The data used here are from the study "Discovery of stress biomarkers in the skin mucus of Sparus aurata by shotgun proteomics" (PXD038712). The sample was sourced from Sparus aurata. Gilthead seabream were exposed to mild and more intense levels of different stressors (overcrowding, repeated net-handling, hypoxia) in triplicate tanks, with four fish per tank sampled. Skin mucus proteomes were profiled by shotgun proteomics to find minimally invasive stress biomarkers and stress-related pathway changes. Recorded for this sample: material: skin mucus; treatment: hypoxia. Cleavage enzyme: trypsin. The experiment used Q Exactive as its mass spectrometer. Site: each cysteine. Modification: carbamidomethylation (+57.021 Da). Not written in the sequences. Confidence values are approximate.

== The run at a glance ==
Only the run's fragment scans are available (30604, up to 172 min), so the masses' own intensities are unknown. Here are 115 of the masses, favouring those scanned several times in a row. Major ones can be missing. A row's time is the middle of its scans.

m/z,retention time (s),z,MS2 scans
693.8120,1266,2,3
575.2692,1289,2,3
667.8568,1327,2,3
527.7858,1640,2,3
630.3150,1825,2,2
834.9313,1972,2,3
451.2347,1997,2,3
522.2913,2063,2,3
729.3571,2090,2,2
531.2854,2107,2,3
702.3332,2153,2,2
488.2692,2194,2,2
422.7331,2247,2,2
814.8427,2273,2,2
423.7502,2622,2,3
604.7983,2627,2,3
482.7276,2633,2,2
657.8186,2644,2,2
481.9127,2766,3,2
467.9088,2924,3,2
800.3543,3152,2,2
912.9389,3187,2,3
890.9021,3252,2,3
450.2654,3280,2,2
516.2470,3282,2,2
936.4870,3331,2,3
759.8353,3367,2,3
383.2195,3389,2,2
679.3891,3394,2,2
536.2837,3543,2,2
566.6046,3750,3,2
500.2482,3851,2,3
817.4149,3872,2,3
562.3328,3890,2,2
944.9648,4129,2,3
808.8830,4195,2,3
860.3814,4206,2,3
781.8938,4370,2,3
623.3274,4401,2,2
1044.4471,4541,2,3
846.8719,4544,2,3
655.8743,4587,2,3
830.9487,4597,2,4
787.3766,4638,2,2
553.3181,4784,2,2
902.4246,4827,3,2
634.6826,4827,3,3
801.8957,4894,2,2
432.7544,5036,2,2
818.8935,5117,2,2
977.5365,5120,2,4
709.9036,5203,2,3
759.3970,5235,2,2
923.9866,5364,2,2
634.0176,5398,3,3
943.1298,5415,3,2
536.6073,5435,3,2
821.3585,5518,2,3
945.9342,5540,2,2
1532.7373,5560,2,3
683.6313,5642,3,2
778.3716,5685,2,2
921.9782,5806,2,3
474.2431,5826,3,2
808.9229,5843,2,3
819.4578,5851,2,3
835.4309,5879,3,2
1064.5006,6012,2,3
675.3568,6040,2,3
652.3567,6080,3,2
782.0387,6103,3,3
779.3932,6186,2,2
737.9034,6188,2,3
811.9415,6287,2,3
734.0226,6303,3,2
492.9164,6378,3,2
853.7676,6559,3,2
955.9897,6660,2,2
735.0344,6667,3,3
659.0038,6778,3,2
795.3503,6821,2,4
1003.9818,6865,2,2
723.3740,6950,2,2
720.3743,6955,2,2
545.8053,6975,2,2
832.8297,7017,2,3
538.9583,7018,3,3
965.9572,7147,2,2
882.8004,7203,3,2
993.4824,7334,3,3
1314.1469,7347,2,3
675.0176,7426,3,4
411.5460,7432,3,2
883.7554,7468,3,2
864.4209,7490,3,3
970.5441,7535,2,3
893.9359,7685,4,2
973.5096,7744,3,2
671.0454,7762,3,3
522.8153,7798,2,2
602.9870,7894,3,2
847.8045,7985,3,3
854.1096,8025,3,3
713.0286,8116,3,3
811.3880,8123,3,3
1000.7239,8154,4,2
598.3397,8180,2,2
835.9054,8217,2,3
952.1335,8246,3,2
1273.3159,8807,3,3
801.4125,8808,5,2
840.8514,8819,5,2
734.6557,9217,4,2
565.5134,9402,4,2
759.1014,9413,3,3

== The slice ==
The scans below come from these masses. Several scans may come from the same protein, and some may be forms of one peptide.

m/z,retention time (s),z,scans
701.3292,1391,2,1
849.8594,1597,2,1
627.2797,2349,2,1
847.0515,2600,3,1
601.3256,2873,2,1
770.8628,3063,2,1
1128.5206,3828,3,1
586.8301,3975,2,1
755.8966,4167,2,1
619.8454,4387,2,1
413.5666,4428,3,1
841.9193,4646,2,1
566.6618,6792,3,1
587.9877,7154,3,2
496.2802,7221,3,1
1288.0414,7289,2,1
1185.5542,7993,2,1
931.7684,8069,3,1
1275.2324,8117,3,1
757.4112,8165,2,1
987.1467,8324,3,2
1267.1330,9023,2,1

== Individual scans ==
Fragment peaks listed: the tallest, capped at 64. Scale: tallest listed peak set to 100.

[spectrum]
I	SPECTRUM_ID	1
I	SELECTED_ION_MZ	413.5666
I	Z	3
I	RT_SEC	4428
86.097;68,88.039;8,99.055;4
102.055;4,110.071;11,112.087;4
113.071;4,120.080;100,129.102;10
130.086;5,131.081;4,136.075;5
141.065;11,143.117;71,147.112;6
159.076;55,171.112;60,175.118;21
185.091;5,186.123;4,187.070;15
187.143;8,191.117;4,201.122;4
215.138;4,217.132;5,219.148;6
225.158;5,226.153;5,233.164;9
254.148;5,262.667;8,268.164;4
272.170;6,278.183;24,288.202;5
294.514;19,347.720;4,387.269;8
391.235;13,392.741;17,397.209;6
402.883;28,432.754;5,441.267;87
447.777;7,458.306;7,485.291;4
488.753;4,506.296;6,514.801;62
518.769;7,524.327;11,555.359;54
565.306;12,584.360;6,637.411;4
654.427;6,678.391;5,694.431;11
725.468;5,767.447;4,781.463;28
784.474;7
Top hit: DAGTISGLHVLR, very strong
From: a variant or close relative of Heat shock protein 8 (HSPA8, A0A671U983)
Fragment assignments: immonium L/I 86.097; a1 88.039; immonium H 110.071; immonium R-NH3 112.087; a2 159.076; y1 175.118; b2 187.070; y4^2+ 262.667; y2 288.202; y6^2+ 347.720; y3 387.269; y7^2+ 391.235; y8^2+ 447.777; y4 524.327; y5 637.411; y6 694.431; y7 781.463
Apparently also in the isolation window: VAVPGLLR, charge 2, m/z 412.77; its peaks: b2 171.112; y4 458.306; y5 555.359; y6 654.427; y7 725.468

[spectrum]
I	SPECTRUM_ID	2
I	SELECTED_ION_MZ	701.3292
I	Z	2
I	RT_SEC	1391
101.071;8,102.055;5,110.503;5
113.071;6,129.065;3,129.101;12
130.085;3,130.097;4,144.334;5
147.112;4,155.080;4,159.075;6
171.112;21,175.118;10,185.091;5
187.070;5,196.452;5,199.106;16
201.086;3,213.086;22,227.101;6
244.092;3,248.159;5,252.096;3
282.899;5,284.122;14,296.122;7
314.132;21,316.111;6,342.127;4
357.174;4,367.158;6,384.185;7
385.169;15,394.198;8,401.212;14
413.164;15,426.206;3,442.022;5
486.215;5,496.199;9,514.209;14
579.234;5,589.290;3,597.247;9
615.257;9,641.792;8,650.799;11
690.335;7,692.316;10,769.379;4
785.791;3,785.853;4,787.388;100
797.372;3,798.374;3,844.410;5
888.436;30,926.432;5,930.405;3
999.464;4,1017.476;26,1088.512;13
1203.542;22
Top hit: TPDAETPTSTPER, very strong
From: Formin 1 (FMN1, A0A671XA55)
Fragment assignments: immonium E 102.055; int DA-CO 159.075; a2 171.112; y1 175.118; int PD-CO 185.091; int DA 187.070; b2 199.106; int AE 201.086; int PD 213.086; int PE 227.101; int PDA 284.122; b3-H2O 296.122; b3 314.132; int DAE 316.111; a4 357.174; b4-H2O 367.158; y3-NH3 384.185; b4 385.169; y7^2+ 394.198; y3 401.212; int PDAE 413.164; a5 486.215; b5-H2O 496.199; b5 514.209; y5 589.290; b6-H2O 597.247; b6 615.257; y12-H2O^2+ 641.792; y12^2+ 650.799; y6 690.335; precursor-H2O^2+ 692.316; y7-H2O 769.379; y7 787.388; y8 888.436; y9-H2O 999.464; y9 1017.476; y10 1088.512; y11 1203.542

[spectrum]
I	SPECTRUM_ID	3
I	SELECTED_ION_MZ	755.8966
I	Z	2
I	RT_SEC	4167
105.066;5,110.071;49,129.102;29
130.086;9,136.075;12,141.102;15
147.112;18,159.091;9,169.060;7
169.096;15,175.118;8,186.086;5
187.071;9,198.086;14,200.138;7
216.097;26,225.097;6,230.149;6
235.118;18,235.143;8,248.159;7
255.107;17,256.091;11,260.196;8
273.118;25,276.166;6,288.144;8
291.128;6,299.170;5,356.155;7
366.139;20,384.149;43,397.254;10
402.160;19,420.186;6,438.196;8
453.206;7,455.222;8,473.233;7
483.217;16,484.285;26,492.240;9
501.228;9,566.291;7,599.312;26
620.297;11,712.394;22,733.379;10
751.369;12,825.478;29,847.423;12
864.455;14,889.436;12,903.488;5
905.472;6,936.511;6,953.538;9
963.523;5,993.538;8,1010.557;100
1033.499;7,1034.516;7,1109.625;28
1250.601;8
Top hit: EGSQVGQLIDSHIK, very strong
From: UMP-CMP kinase (CMPK1, A0A671WXY1)
Fragment assignments: immonium H 110.071; y1-H2O 129.102; y1-NH3 130.086; y1 147.112; b2-H2O 169.060; int GQ 186.086; b2 187.071; int SQ-H2O 198.086; int SQ 216.097; int SH 225.097; int GSQ-H2O 255.107; b3-H2O 256.091; y2 260.196; int GSQ 273.118; int GQL 299.170; b4-H2O 384.149; y3 397.254; b4 402.160; int IDSH 453.206; a5 473.233; b5-H2O 483.217; y4 484.285; b5 501.228; y5 599.312; y6 712.394; y7 825.478; y8-NH3 936.511; y8 953.538; y9-NH3 993.538; y9 1010.557; y10 1109.625
Apparently also in the isolation window: HPALTKPENEDWNLQSETR, charge 3, m/z 755.70; its peaks: y1 175.118; b2 235.118; y2 276.166; y4 492.240; y5 620.297; y6 733.379; y7 847.423; y8 1033.499

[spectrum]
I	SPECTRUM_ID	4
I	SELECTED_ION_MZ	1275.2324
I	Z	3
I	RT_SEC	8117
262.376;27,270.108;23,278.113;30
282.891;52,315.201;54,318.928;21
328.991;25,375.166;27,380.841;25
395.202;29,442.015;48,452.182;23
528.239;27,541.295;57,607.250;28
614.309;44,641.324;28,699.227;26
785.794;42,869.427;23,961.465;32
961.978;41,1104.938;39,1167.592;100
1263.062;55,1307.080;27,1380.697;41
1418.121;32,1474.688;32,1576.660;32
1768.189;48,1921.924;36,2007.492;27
Top hit: CITSYWDQSASPGDSSCPQCGVNVGLQEVLDEHK, weak
From: NACHT domain-containing protein (A0A671W4P2), if the peptide is right
Fragment assignments: int PGD 270.108; b3 375.166; y3-H2O 395.202; y4 528.239; b5-H2O 607.250; y5 641.324; y7 869.427; y17^2+ 961.465; y10 1167.592; y23^2+ 1263.062; y12 1380.697; y17 1921.924

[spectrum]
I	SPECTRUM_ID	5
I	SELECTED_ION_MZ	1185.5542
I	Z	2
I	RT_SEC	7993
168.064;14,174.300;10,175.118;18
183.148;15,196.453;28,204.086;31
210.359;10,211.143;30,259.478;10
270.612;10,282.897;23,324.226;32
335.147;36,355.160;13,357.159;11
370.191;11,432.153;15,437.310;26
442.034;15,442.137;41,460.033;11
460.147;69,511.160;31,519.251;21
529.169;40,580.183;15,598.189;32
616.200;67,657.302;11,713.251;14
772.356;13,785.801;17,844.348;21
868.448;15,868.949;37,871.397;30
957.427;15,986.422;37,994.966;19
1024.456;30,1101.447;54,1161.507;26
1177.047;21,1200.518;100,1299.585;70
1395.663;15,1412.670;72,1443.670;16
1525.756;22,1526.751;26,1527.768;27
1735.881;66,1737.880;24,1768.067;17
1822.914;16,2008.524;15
Top hit: none found

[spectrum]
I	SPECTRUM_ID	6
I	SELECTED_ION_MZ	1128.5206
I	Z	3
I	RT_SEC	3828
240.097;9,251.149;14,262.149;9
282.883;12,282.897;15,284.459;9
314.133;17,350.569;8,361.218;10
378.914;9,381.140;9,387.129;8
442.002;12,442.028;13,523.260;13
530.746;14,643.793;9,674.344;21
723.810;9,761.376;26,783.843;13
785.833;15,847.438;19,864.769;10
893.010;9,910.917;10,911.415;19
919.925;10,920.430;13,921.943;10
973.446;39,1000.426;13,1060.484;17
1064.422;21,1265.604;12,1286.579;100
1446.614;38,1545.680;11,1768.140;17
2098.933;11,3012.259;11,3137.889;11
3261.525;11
Top hit: LHASNPNLSTTETNTQEVCPESPDSPTDVSR, strong
From: Oxysterol-binding protein (OSBPL3, A0A671XYX7)
Fragment assignments: b2 251.149; y2 262.149; int PES 314.133; y3 361.218; int CPE 387.129; b5 523.260; y10^2+ 530.746; y12^2+ 643.793; y6 674.344; y13^2+ 723.810; y7 761.376; b8 847.438; b17-H2O^2+ 910.917; b17-NH3^2+ 911.415; b17^2+ 919.925; b17^2+ isotope 920.430; y9 973.446; y18-H2O^2+ 1000.426; y10 1060.484; b12 1265.604; y12 1286.579; y13 1446.614; y14 1545.680

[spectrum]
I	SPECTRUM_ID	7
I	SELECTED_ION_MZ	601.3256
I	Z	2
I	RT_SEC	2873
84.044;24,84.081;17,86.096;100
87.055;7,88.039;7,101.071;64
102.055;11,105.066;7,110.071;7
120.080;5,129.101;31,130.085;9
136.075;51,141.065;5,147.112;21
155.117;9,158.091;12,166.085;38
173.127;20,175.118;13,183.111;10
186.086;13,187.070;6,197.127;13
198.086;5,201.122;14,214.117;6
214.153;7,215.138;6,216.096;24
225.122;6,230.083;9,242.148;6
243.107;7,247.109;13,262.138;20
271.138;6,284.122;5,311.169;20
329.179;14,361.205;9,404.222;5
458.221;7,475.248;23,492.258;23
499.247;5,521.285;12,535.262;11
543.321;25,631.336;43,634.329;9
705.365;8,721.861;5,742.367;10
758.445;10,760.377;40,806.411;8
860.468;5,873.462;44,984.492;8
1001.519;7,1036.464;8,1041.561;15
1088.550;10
Top hit: LSQLEGVNVDK, very strong
From: Vacuolar protein sorting-associated protein 35 (VPS35, A0A671U9A4)
Fragment assignments: immonium E-H2O 84.044; immonium K-NH3 84.081; immonium L/I 86.096; immonium N 87.055; immonium D 88.039; immonium Q 101.071; immonium E 102.055; y1-H2O 129.101; y1-NH3 130.085; y1 147.112; a2 173.127; b2-H2O 183.111; int EG 187.070; int SQ-H2O 198.086; b2 201.122; int VN 214.117; int QL-CO 214.153; int SQ 216.096; int QL 242.148; y2 262.138; int GVN 271.138; b3-H2O 311.169; b3 329.179; y3 361.205; y4-NH3 458.221; y4 475.248; y9-H2O^2+ 492.258; y6 631.336; y7-H2O 742.367; y7 760.377; y8 873.462; y9-NH3 984.492; y9 1001.519; y10 1088.550

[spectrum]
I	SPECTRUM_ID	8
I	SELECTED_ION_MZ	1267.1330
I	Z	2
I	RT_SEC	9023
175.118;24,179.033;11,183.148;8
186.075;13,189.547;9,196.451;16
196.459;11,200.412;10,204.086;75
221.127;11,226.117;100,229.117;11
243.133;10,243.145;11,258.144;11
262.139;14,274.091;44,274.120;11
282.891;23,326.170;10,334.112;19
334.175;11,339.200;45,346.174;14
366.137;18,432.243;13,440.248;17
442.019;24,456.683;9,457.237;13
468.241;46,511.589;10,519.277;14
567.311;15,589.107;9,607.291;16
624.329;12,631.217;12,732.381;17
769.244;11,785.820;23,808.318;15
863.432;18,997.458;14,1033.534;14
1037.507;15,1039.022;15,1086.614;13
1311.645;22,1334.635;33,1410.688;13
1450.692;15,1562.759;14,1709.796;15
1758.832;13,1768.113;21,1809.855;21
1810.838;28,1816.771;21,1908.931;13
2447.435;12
Top hit: GVPQIEVTFDIDAN(deam)GIMNVSAVDK, strong
From: Heat shock protein 8 (HSPA8, A0A671U983)
Fragment assignments: y2 262.139; y4 432.243; y5 519.277; b6 624.329; y7 732.381; y8 863.432; y10 1033.534; y13 1334.635; y15 1562.759; y16 1709.796; y17 1810.838

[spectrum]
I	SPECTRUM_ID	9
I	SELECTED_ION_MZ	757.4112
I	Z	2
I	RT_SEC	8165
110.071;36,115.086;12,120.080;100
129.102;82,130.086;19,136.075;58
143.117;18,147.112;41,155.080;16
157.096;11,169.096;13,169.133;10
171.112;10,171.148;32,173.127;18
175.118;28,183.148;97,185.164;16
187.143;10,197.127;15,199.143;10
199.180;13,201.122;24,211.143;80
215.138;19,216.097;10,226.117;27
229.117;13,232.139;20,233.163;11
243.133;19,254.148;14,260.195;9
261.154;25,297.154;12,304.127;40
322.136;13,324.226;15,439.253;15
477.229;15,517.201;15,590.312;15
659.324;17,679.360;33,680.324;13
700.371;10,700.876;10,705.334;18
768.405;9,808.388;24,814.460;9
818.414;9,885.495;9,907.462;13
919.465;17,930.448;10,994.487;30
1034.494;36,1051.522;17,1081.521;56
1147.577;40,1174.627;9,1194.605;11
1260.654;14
Top hit: GVPLLDTLDLTDNK, very strong
From: LRRCT domain-containing protein (A0A671WBN0)
Fragment assignments: a2 129.102; y1-NH3 130.086; y1 147.112; b2 157.096; b3 254.148; y2 261.154; int PLL 324.226; int PLLD 439.253; y4 477.229; y5 590.312; y12^2+ 679.360; y6 705.334; y7 818.414; y8 919.465; y9 1034.494; y10 1147.577; y11 1260.654
Apparently also in the isolation window: SSFISSVQSVFDGR, charge 2, m/z 758.37; its peaks: y1 175.118; y2 232.139; b3 322.136; y7 808.388; y8 907.462; y9 994.487; y10 1081.521; y11 1194.605

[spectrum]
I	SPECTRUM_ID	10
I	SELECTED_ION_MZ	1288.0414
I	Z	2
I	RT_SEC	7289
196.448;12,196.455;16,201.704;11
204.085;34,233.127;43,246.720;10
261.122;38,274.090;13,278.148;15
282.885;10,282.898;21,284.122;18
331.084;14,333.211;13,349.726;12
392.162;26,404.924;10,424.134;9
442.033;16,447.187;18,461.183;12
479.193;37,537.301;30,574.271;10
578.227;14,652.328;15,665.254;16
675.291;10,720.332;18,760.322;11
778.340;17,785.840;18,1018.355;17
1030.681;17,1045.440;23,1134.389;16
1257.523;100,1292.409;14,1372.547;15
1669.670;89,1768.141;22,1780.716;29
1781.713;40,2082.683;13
Top hit: GEPYMSIQPAEDPDDYDDGFSVK, very strong
From: SWI/SNF-related matrix-associated actin-dependent regulator of chromatin subfamily E member 1 (SMARCE1, A0A671UNQ3)
Fragment assignments: int PY-CO 233.127; int PY 261.122; b3 284.122; y3 333.211; int PYM 392.162; b4 447.187; int PYMS 479.193; y5 537.301; b5 578.227; y6 652.328; b6 665.254; int PYMSIQ 720.332; b7-H2O 760.322; b7 778.340; y9 1045.440; y11 1257.523; y12 1372.547; y15 1669.670; y16-NH3 1780.716; y16-NH3 isotope 1781.713

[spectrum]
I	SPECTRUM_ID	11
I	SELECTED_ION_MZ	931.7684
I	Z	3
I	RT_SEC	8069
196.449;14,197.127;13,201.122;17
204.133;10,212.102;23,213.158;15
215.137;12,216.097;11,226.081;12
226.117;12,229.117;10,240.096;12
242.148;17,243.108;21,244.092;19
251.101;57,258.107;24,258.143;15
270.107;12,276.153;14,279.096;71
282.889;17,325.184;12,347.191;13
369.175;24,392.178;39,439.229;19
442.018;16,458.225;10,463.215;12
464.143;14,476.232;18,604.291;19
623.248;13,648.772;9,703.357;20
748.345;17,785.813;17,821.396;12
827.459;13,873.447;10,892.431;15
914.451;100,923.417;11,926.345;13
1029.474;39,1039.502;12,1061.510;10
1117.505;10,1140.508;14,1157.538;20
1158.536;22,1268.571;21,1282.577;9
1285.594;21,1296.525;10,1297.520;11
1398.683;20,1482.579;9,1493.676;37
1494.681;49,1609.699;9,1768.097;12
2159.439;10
Top hit: DYLACSTDLQEVLQQDPNVQEAEK, very strong
From: Sperm associated antigen 1 (SPAG1, A0A671VBE9)
Fragment assignments: int DL-CO 201.122; int PN 212.102; int VL 213.158; int QD-CO 216.097; int DL 229.117; int QE-H2O 240.096; int LQ 242.148; int QD 244.092; a2 251.101; int QE 258.107; y2-H2O 258.143; y2 276.153; b2 279.096; y3 347.191; b3 392.178; int PNVQ 439.229; y4-H2O 458.225; b4 463.215; int CSTD 464.143; y4 476.232; y5 604.291; b5 623.248; y6 703.357; y8 914.451; b8 926.345; y9 1029.474; y10-NH3 1140.508; y10 1157.538; y10 isotope 1158.536; y11-NH3 1268.571; y11 1285.594; b11 1296.525; b11 isotope 1297.520; y12 1398.683

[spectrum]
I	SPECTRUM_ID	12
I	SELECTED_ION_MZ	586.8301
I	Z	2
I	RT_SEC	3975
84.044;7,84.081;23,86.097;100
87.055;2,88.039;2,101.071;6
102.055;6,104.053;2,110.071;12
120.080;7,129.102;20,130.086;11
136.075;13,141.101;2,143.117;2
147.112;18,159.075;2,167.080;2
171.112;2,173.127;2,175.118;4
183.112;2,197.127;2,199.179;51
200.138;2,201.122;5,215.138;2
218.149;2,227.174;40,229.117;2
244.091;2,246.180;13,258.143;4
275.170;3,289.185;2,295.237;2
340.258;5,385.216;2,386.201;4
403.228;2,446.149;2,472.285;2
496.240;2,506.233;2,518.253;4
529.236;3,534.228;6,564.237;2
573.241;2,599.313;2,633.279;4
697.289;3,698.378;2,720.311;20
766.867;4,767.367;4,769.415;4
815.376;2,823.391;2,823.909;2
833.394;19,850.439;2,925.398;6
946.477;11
Top hit: LLILSDDQQK, very strong
From: B30.2/SPRY domain-containing protein (LOC115567153, A0A671VHW8)
Fragment assignments: immonium Q-NH3 84.044; immonium K-NH3 84.081; immonium L/I 86.097; immonium D 88.039; immonium Q 101.071; y1-H2O 129.102; y1-NH3 130.086; y1 147.112; int LS-CO 173.127; int LS-H2O 183.112; a2 199.179; int LS 201.122; b2 227.174; int DQ 244.091; y2-NH3 258.143; y2 275.170; b3 340.258; y3-H2O 385.216; y3-NH3 386.201; y3 403.228; int SDDQ 446.149; y4 518.253; y5 633.279; y6 720.311; y7-H2O 815.376; y7 833.394; y8 946.477

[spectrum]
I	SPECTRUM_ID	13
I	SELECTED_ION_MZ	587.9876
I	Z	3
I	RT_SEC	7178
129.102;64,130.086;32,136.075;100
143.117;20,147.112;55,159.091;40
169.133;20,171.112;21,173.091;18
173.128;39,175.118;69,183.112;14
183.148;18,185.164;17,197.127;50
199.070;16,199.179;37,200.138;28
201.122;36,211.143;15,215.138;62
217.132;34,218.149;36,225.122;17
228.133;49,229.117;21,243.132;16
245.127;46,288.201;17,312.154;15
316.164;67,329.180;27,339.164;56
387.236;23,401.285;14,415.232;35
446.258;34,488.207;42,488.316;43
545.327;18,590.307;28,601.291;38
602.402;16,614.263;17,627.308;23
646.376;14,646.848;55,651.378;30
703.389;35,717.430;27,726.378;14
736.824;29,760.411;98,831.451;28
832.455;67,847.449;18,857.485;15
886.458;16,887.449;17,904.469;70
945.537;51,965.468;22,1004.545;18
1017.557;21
Top hit: ELNLIRDEQYSLLR, very strong
From: NACHT domain-containing protein (A0A671W4P2)
Fragment assignments: immonium Y 136.075; y1 175.118; a2 215.138; b2-H2O 225.122; b2 243.132; y2 288.201; a3 329.180; b3-H2O 339.164; y3 401.285; y4 488.316; y9^2+ 590.307; y10^2+ 646.848; y5 651.378; y11^2+ 703.389; y12^2+ 760.411
Apparently also in the isolation window: ESIPFAVIGSNTVVEAK, charge 3, m/z 587.65; its peaks: y1 147.112; y2 218.149; y4 446.258; y5 545.327; y6 646.376; y8 847.449; y9 904.469; y10 1017.557

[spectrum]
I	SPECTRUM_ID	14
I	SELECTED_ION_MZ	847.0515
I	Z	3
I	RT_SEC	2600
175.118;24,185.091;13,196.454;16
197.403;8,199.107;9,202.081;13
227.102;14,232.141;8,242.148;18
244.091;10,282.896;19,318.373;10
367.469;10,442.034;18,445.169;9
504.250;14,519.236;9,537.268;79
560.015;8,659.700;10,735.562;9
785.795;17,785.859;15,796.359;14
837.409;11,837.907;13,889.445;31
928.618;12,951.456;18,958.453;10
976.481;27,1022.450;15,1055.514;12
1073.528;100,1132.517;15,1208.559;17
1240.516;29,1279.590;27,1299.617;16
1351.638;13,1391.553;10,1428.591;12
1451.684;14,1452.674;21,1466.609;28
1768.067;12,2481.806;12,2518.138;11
Top hit: SNENPPHFSTEPEPSGTQVQSNR, strong
From: a variant or close relative of NACHT domain-containing protein (A0A671W4P2)
Fragment assignments: y1 175.118; int PS 185.091; int EP-CO 199.107; b2 202.081; int EP 227.102; int NE 244.091; b4 445.169; y4 504.250; y10^2+ 537.268; y8 889.445; y9 976.481; y10-H2O 1055.514; y10 1073.528; b11 1240.516; y12 1299.617; b13 1466.609

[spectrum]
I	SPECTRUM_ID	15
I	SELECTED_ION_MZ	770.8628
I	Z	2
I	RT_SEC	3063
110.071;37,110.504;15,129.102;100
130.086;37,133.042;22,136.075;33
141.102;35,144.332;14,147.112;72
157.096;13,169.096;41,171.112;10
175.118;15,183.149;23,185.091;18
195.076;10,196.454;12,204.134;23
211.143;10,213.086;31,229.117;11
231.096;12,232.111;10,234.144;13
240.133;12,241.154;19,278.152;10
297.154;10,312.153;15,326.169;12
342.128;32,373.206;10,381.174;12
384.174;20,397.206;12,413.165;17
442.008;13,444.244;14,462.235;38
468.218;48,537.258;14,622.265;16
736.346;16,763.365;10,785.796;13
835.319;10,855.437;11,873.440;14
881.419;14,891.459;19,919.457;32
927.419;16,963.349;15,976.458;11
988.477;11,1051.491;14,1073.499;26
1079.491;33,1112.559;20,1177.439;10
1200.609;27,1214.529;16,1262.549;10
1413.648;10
Top hit: (pyro)-QRAEPPGSICPSMK, strong
From: NACHT domain-containing protein (A0A671W4P2)
Fragment assignments: y1-H2O 129.102; y1-NH3 130.086; immonium C(cam) 133.042; y1 147.112; y2 278.152; int EPPG 381.174; y4 462.235; b4 468.218; y10^2+ 537.258; y5 622.265; a9 891.459; b9 919.457; y9 976.458; a10 1051.491; y10 1073.499; b10 1079.491

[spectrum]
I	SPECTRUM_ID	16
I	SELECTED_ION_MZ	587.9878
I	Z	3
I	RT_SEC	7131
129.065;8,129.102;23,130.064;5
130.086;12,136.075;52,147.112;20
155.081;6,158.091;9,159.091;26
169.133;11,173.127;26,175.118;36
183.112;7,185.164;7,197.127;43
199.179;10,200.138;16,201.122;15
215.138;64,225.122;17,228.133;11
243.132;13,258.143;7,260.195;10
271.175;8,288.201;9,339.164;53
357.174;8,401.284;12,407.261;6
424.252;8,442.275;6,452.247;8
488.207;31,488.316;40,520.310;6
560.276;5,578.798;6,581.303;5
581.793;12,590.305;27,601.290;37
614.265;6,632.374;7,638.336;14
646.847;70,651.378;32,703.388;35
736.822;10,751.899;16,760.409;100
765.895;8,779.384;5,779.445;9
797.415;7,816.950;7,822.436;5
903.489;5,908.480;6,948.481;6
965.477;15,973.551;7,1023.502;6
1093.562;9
The same precursor as scan 13. Shared peaks include that scan's y2, y3, y4, y5, y9^2+, y10^2+, y11^2+ and y12^2+.
Top hit: ELNLIRDEQYSLLR, very strong
From: NACHT domain-containing protein (A0A671W4P2)
Fragment assignments: immonium Y 136.075; y1-NH3 158.091; int SL-CO 173.127; y1 175.118; int SL-H2O 183.112; int LN-CO 200.138; int SL 201.122; a2 215.138; b2-H2O 225.122; int LN 228.133; b2 243.132; y2-NH3 271.175; y2 288.201; b3-H2O 339.164; b3 357.174; y3 401.284; b4-H2O 452.247; y4 488.316; y9-H2O^2+ 581.303; y9-NH3^2+ 581.793; y9^2+ 590.305; y10-NH3^2+ 638.336; y10^2+ 646.847; y5 651.378; y11^2+ 703.388; y12-NH3^2+ 751.899; y12^2+ 760.409; y13^2+ 816.950; y7 908.480; y8 1023.502; b9-H2O 1093.562

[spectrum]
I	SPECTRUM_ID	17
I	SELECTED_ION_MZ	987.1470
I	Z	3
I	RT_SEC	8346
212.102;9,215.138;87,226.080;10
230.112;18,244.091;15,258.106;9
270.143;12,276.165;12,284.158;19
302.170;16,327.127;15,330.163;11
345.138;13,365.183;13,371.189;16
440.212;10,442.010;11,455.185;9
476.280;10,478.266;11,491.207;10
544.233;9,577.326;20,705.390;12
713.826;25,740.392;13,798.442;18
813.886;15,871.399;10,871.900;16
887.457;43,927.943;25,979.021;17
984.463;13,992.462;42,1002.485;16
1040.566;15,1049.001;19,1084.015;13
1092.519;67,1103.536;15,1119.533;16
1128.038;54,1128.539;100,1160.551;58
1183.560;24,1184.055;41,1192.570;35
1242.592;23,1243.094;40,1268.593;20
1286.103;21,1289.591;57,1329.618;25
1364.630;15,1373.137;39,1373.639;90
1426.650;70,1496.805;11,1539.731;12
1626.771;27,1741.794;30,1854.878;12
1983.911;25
Top hit: TLSSSTQASIEIDSLHEGTDFYTSITR, very strong
From: a variant or close relative of Heat shock protein 8 (HSPA8, A0A671U983)
Fragment assignments: int TQ-H2O 212.102; b2 215.138; int TQ 230.112; y2 276.165; b3-H2O 284.158; b3 302.170; int SIE 330.163; b4-H2O 371.189; y4 476.280; y5 577.326; y12^2+ 713.826; y6 740.392; y14^2+ 813.886; y15^2+ 871.399; y15^2+ isotope 871.900; y7 887.457; y16^2+ 927.943; y8-H2O 984.463; y17^2+ 992.462; y8 1002.485; y18^2+ 1049.001; y19-NH3^2+ 1084.015; y19^2+ 1092.519; y9 1103.536; y20-NH3^2+ 1119.533; y20^2+ 1128.038; y20^2+ isotope 1128.539; y10 1160.551; y21-NH3^2+ 1183.560; y21-NH3^2+ isotope 1184.055; y22^2+ 1242.592; y22^2+ isotope 1243.094; y11 1289.591; y24^2+ 1329.618; y25-NH3^2+ 1364.630; y25^2+ 1373.137; y25^2+ isotope 1373.639; y12 1426.650; y13 1539.731; y14 1626.771; y15 1741.794; y16 1854.878; y17 1983.911

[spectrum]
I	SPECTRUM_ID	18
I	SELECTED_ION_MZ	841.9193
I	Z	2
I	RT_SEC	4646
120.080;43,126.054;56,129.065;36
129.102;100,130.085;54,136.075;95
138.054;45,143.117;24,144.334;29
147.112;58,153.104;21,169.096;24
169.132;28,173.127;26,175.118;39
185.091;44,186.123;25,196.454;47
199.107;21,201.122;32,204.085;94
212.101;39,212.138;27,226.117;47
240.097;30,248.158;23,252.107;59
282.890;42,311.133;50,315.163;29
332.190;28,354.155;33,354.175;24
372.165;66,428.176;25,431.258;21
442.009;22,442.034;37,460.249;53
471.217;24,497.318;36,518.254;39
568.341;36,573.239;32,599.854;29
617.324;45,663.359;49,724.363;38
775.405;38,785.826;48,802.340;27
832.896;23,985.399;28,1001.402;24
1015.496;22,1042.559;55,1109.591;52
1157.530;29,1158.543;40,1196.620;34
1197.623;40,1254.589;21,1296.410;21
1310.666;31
Top hit: AYHNSPAYLAYVNAK at M+1, very strong
From: SWI/SNF-related matrix-associated actin-dependent regulator of chromatin subfamily E member 1 (SMARCE1, A0A671UNQ3)
Fragment assignments: y1-H2O 129.102; y1-NH3 130.085; immonium Y 136.075; y1 147.112; y2-NH3 201.122; y3-NH3 315.163; y3 332.190; b3-H2O 354.155; b3 372.165; y4 431.258; b5 573.239; y13^2+ 724.363; precursor-NH3^2+ 832.896; y10 1109.591; y11 1196.620; y11 isotope 1197.623; y12 1310.666

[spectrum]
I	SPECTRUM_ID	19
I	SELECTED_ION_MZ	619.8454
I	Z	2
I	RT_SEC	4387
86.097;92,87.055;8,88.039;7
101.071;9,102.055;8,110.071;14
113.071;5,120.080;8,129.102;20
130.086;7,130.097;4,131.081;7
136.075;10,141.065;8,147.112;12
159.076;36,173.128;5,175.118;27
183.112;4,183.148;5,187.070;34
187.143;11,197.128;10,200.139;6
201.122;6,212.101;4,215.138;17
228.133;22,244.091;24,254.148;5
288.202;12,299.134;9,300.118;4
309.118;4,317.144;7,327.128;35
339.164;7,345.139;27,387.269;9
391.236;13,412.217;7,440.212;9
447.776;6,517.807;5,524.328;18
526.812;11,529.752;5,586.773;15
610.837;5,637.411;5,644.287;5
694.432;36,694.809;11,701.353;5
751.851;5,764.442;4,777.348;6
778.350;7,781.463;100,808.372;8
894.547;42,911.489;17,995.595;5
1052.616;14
Same neutral mass as scan 1, in a different charge state. Recurring here: scan 1's y2, y3, y4, y5, y6, y7, y7^2+ and y8^2+.
Top hit: DAGTISGLHVLR, very strong
From: a variant or close relative of Heat shock protein 8 (HSPA8, A0A671U983)
Fragment assignments: immonium L/I 86.097; a1 88.039; immonium H 110.071; a2 159.076; int IS-CO 173.128; y1 175.118; int IS-H2O 183.112; b2 187.070; int TI-CO 187.143; int TI-H2O 197.128; int IS 201.122; int TI 215.138; b3 244.091; y2 288.202; a4 317.144; b4-H2O 327.128; b4 345.139; y3 387.269; y7^2+ 391.236; b5-H2O 440.212; y8^2+ 447.776; y10-H2O^2+ 517.807; y4 524.328; y10^2+ 526.812; precursor-H2O^2+ 610.837; y5 637.411; y6 694.432; y7-NH3 764.442; y7 781.463; y8 894.547; y9 995.595; y10 1052.616

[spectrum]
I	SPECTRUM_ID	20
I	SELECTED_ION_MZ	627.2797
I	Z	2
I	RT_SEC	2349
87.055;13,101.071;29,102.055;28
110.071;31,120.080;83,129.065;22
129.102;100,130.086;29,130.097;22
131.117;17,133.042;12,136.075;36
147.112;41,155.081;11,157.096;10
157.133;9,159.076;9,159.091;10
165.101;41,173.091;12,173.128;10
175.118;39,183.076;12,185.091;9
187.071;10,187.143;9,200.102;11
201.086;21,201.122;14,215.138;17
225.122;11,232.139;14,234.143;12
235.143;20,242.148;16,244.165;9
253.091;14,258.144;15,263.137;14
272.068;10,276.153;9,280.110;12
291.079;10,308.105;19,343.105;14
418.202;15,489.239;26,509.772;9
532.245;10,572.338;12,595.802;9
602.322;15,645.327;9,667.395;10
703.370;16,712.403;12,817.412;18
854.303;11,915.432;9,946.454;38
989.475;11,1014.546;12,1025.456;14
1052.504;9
Top hit: FCENTLAGEGR, very strong
From: Golgi apparatus protein 1 (GLG1, A0A671U4U0)
Fragment assignments: immonium N 87.055; immonium E 102.055; immonium F 120.080; immonium C(cam) 133.042; y1 175.118; y2 232.139; int LAG 242.148; a2 280.110; b2 308.105; y4 418.202; y5 489.239; y6 602.322; y7 703.370; y8 817.412; y9 946.454

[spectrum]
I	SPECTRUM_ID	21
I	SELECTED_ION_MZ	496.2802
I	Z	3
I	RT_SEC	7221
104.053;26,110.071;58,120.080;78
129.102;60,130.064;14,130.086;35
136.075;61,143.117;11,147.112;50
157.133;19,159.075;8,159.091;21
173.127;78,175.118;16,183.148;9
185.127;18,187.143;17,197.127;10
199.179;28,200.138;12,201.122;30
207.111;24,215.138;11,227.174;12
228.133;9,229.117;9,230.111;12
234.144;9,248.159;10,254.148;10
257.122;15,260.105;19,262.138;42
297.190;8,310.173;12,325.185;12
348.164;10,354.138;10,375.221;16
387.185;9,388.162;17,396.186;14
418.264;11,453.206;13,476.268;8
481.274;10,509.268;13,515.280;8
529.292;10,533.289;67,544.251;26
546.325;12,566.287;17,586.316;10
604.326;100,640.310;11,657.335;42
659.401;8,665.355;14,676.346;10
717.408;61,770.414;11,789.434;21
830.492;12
Top hit: MQQVGILLAGTLDK, very strong
From: Death associated protein 1b (DAPL1, A0A671YTY3)
Fragment assignments: immonium M 104.053; y1-H2O 129.102; y1-NH3 130.086; y1 147.112; int AGT 230.111; b2 260.105; y2 262.138; y3 375.221; int GTLD 387.185; b3 388.162; y4 476.268; y5-H2O 515.280; y5 533.289; b5 544.251; y6-H2O 586.316; y6 604.326; b6-NH3 640.310; b6 657.335; y7 717.408; b7 770.414; y8 830.492

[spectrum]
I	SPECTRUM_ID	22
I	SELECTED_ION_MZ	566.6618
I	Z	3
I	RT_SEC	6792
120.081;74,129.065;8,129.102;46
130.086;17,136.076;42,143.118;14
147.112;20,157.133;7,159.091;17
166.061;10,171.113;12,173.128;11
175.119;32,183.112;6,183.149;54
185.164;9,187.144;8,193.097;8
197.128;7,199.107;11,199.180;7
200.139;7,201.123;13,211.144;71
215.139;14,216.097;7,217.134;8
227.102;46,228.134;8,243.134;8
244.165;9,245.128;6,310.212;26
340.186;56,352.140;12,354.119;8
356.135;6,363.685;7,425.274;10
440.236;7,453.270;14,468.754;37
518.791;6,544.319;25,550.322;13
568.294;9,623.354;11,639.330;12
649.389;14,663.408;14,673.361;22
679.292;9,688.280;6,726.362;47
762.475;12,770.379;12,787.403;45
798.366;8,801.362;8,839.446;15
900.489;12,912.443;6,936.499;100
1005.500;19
Top hit: LPEIPLVPLSAQQHR, very strong
From: Sperm associated antigen 1 (SPAG1, A0A671VBE9)
Fragment assignments: int LS-CO 173.128; y1 175.119; int LS-H2O 183.112; a2 183.149; int VP 197.128; int PE-CO 199.107; int LS 201.123; b2 211.144; int EI-CO 215.139; int PE 227.102; int EI 243.134; int PLV 310.212; b3 340.186; y6^2+ 363.685; a4 425.274; y3 440.236; b4 453.270; y8^2+ 468.754; b5 550.322; y4 568.294; y11^2+ 623.354; y5 639.330; int PEIPLV 649.389; b6 663.408; y6 726.362; b7 762.475; y7 839.446; y8 936.499

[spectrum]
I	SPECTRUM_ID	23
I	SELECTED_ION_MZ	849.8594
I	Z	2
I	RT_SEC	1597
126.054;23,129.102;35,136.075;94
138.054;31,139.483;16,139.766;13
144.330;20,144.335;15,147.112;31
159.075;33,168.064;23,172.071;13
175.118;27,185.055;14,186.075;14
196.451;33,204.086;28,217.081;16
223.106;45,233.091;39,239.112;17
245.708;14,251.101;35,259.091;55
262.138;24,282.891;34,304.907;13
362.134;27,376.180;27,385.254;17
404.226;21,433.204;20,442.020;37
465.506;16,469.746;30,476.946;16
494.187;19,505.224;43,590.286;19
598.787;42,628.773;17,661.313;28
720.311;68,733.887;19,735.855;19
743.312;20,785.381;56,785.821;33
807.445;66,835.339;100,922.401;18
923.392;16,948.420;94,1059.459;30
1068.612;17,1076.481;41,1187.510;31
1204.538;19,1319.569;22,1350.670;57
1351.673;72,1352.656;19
Top hit: YSEDQQLDSQENDK, very strong
From: B30.2/SPRY domain-containing protein (LOC115567153, A0A671VHW8)
Fragment assignments: y1-H2O 129.102; immonium Y 136.075; y1 147.112; a2 223.106; b2-H2O 233.091; b2 251.101; y2 262.138; b3-H2O 362.134; y3 376.180; y4 505.224; y6 720.311; y7 835.339; y8 948.420; y9-NH3 1059.459; y9 1076.481; y10-NH3 1187.510; y10 1204.538; y11 1319.569

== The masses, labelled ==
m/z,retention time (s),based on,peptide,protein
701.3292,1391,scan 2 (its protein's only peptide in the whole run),TPDAETPTSTPER,FMN1 (rests on one peptide)
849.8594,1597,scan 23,YSEDQQLDSQENDK,B30.2/SPRY domain-containing protein (A0A671VHW8)
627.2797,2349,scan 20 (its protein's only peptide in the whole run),FCENTLAGEGR,GLG1 (rests on one peptide)
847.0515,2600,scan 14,SNENPPHFSTEPEPSGTQVQSNR,a variant or close relative of NACHT domain-containing protein (A0A671W4P2)
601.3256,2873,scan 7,LSQLEGVNVDK,VPS35
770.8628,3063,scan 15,(pyro)-QRAEPPGSICPSMK,NACHT domain-containing protein (A0A671W4P2)
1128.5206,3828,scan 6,LHASNPNLSTTETNTQEVCPESPDSPTDVSR,OSBPL3
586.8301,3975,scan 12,LLILSDDQQK,B30.2/SPRY domain-containing protein (A0A671VHW8)
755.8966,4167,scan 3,EGSQVGQLIDSHIK,CMPK1
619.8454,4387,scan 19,DAGTISGLHVLR,a variant or close relative of HSPA8
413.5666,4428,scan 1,DAGTISGLHVLR,a variant or close relative of HSPA8
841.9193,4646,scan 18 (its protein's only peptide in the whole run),AYHNSPAYLAYVNAK at M+1,SMARCE1 (rests on one peptide)
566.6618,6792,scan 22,LPEIPLVPLSAQQHR,SPAG1
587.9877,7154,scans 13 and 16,ELNLIRDEQYSLLR,NACHT domain-containing protein (A0A671W4P2)
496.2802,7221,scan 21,MQQVGILLAGTLDK,DAPL1
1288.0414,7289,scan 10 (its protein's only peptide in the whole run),GEPYMSIQPAEDPDDYDDGFSVK,SMARCE1 (rests on one peptide)
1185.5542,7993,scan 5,not assigned,-
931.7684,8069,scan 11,DYLACSTDLQEVLQQDPNVQEAEK,SPAG1
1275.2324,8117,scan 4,CITSYWDQSASPGDSSCPQCGVNVGLQEVLDEHK (uncertain),"NACHT domain-containing protein (A0A671W4P2), if the peptide is right"
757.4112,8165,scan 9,GVPLLDTLDLTDNK,LRRCT domain-containing protein (A0A671WBN0)
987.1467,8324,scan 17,TLSSSTQASIEIDSLHEGTDFYTSITR,a variant or close relative of HSPA8
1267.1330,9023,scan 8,GVPQIEVTFDIDAN(deam)GIMNVSAVDK,HSPA8

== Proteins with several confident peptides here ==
- Scans 1, 8, 17 and 19: 3 peptides of Heat shock protein 8 (HSPA8, A0A671U983) or of its close relatives.
- Scans 10 and 18: 2 peptides of SWI/SNF-related matrix-associated actin-dependent regulator of chromatin subfamily E member 1 (SMARCE1, A0A671UNQ3). These scans cover residues 116-130 and 151-173 of its 463 residues.
- Scans 11 and 22: 2 peptides of Sperm associated antigen 1 (SPAG1, A0A671VBE9). These scans cover residues 674-688 and 800-823 of its 1003 residues.
- Scans 12 and 23: 2 peptides of B30.2/SPRY domain-containing protein (LOC115567153, A0A671VHW8). These scans cover residues 558-571 and 1028-1037 of its 1193 residues.
- Scans 13, 14, 15 and 16: 3 peptides of NACHT domain-containing protein (A0A671W4P2) or of its close relatives. Scan 4 may belong here too.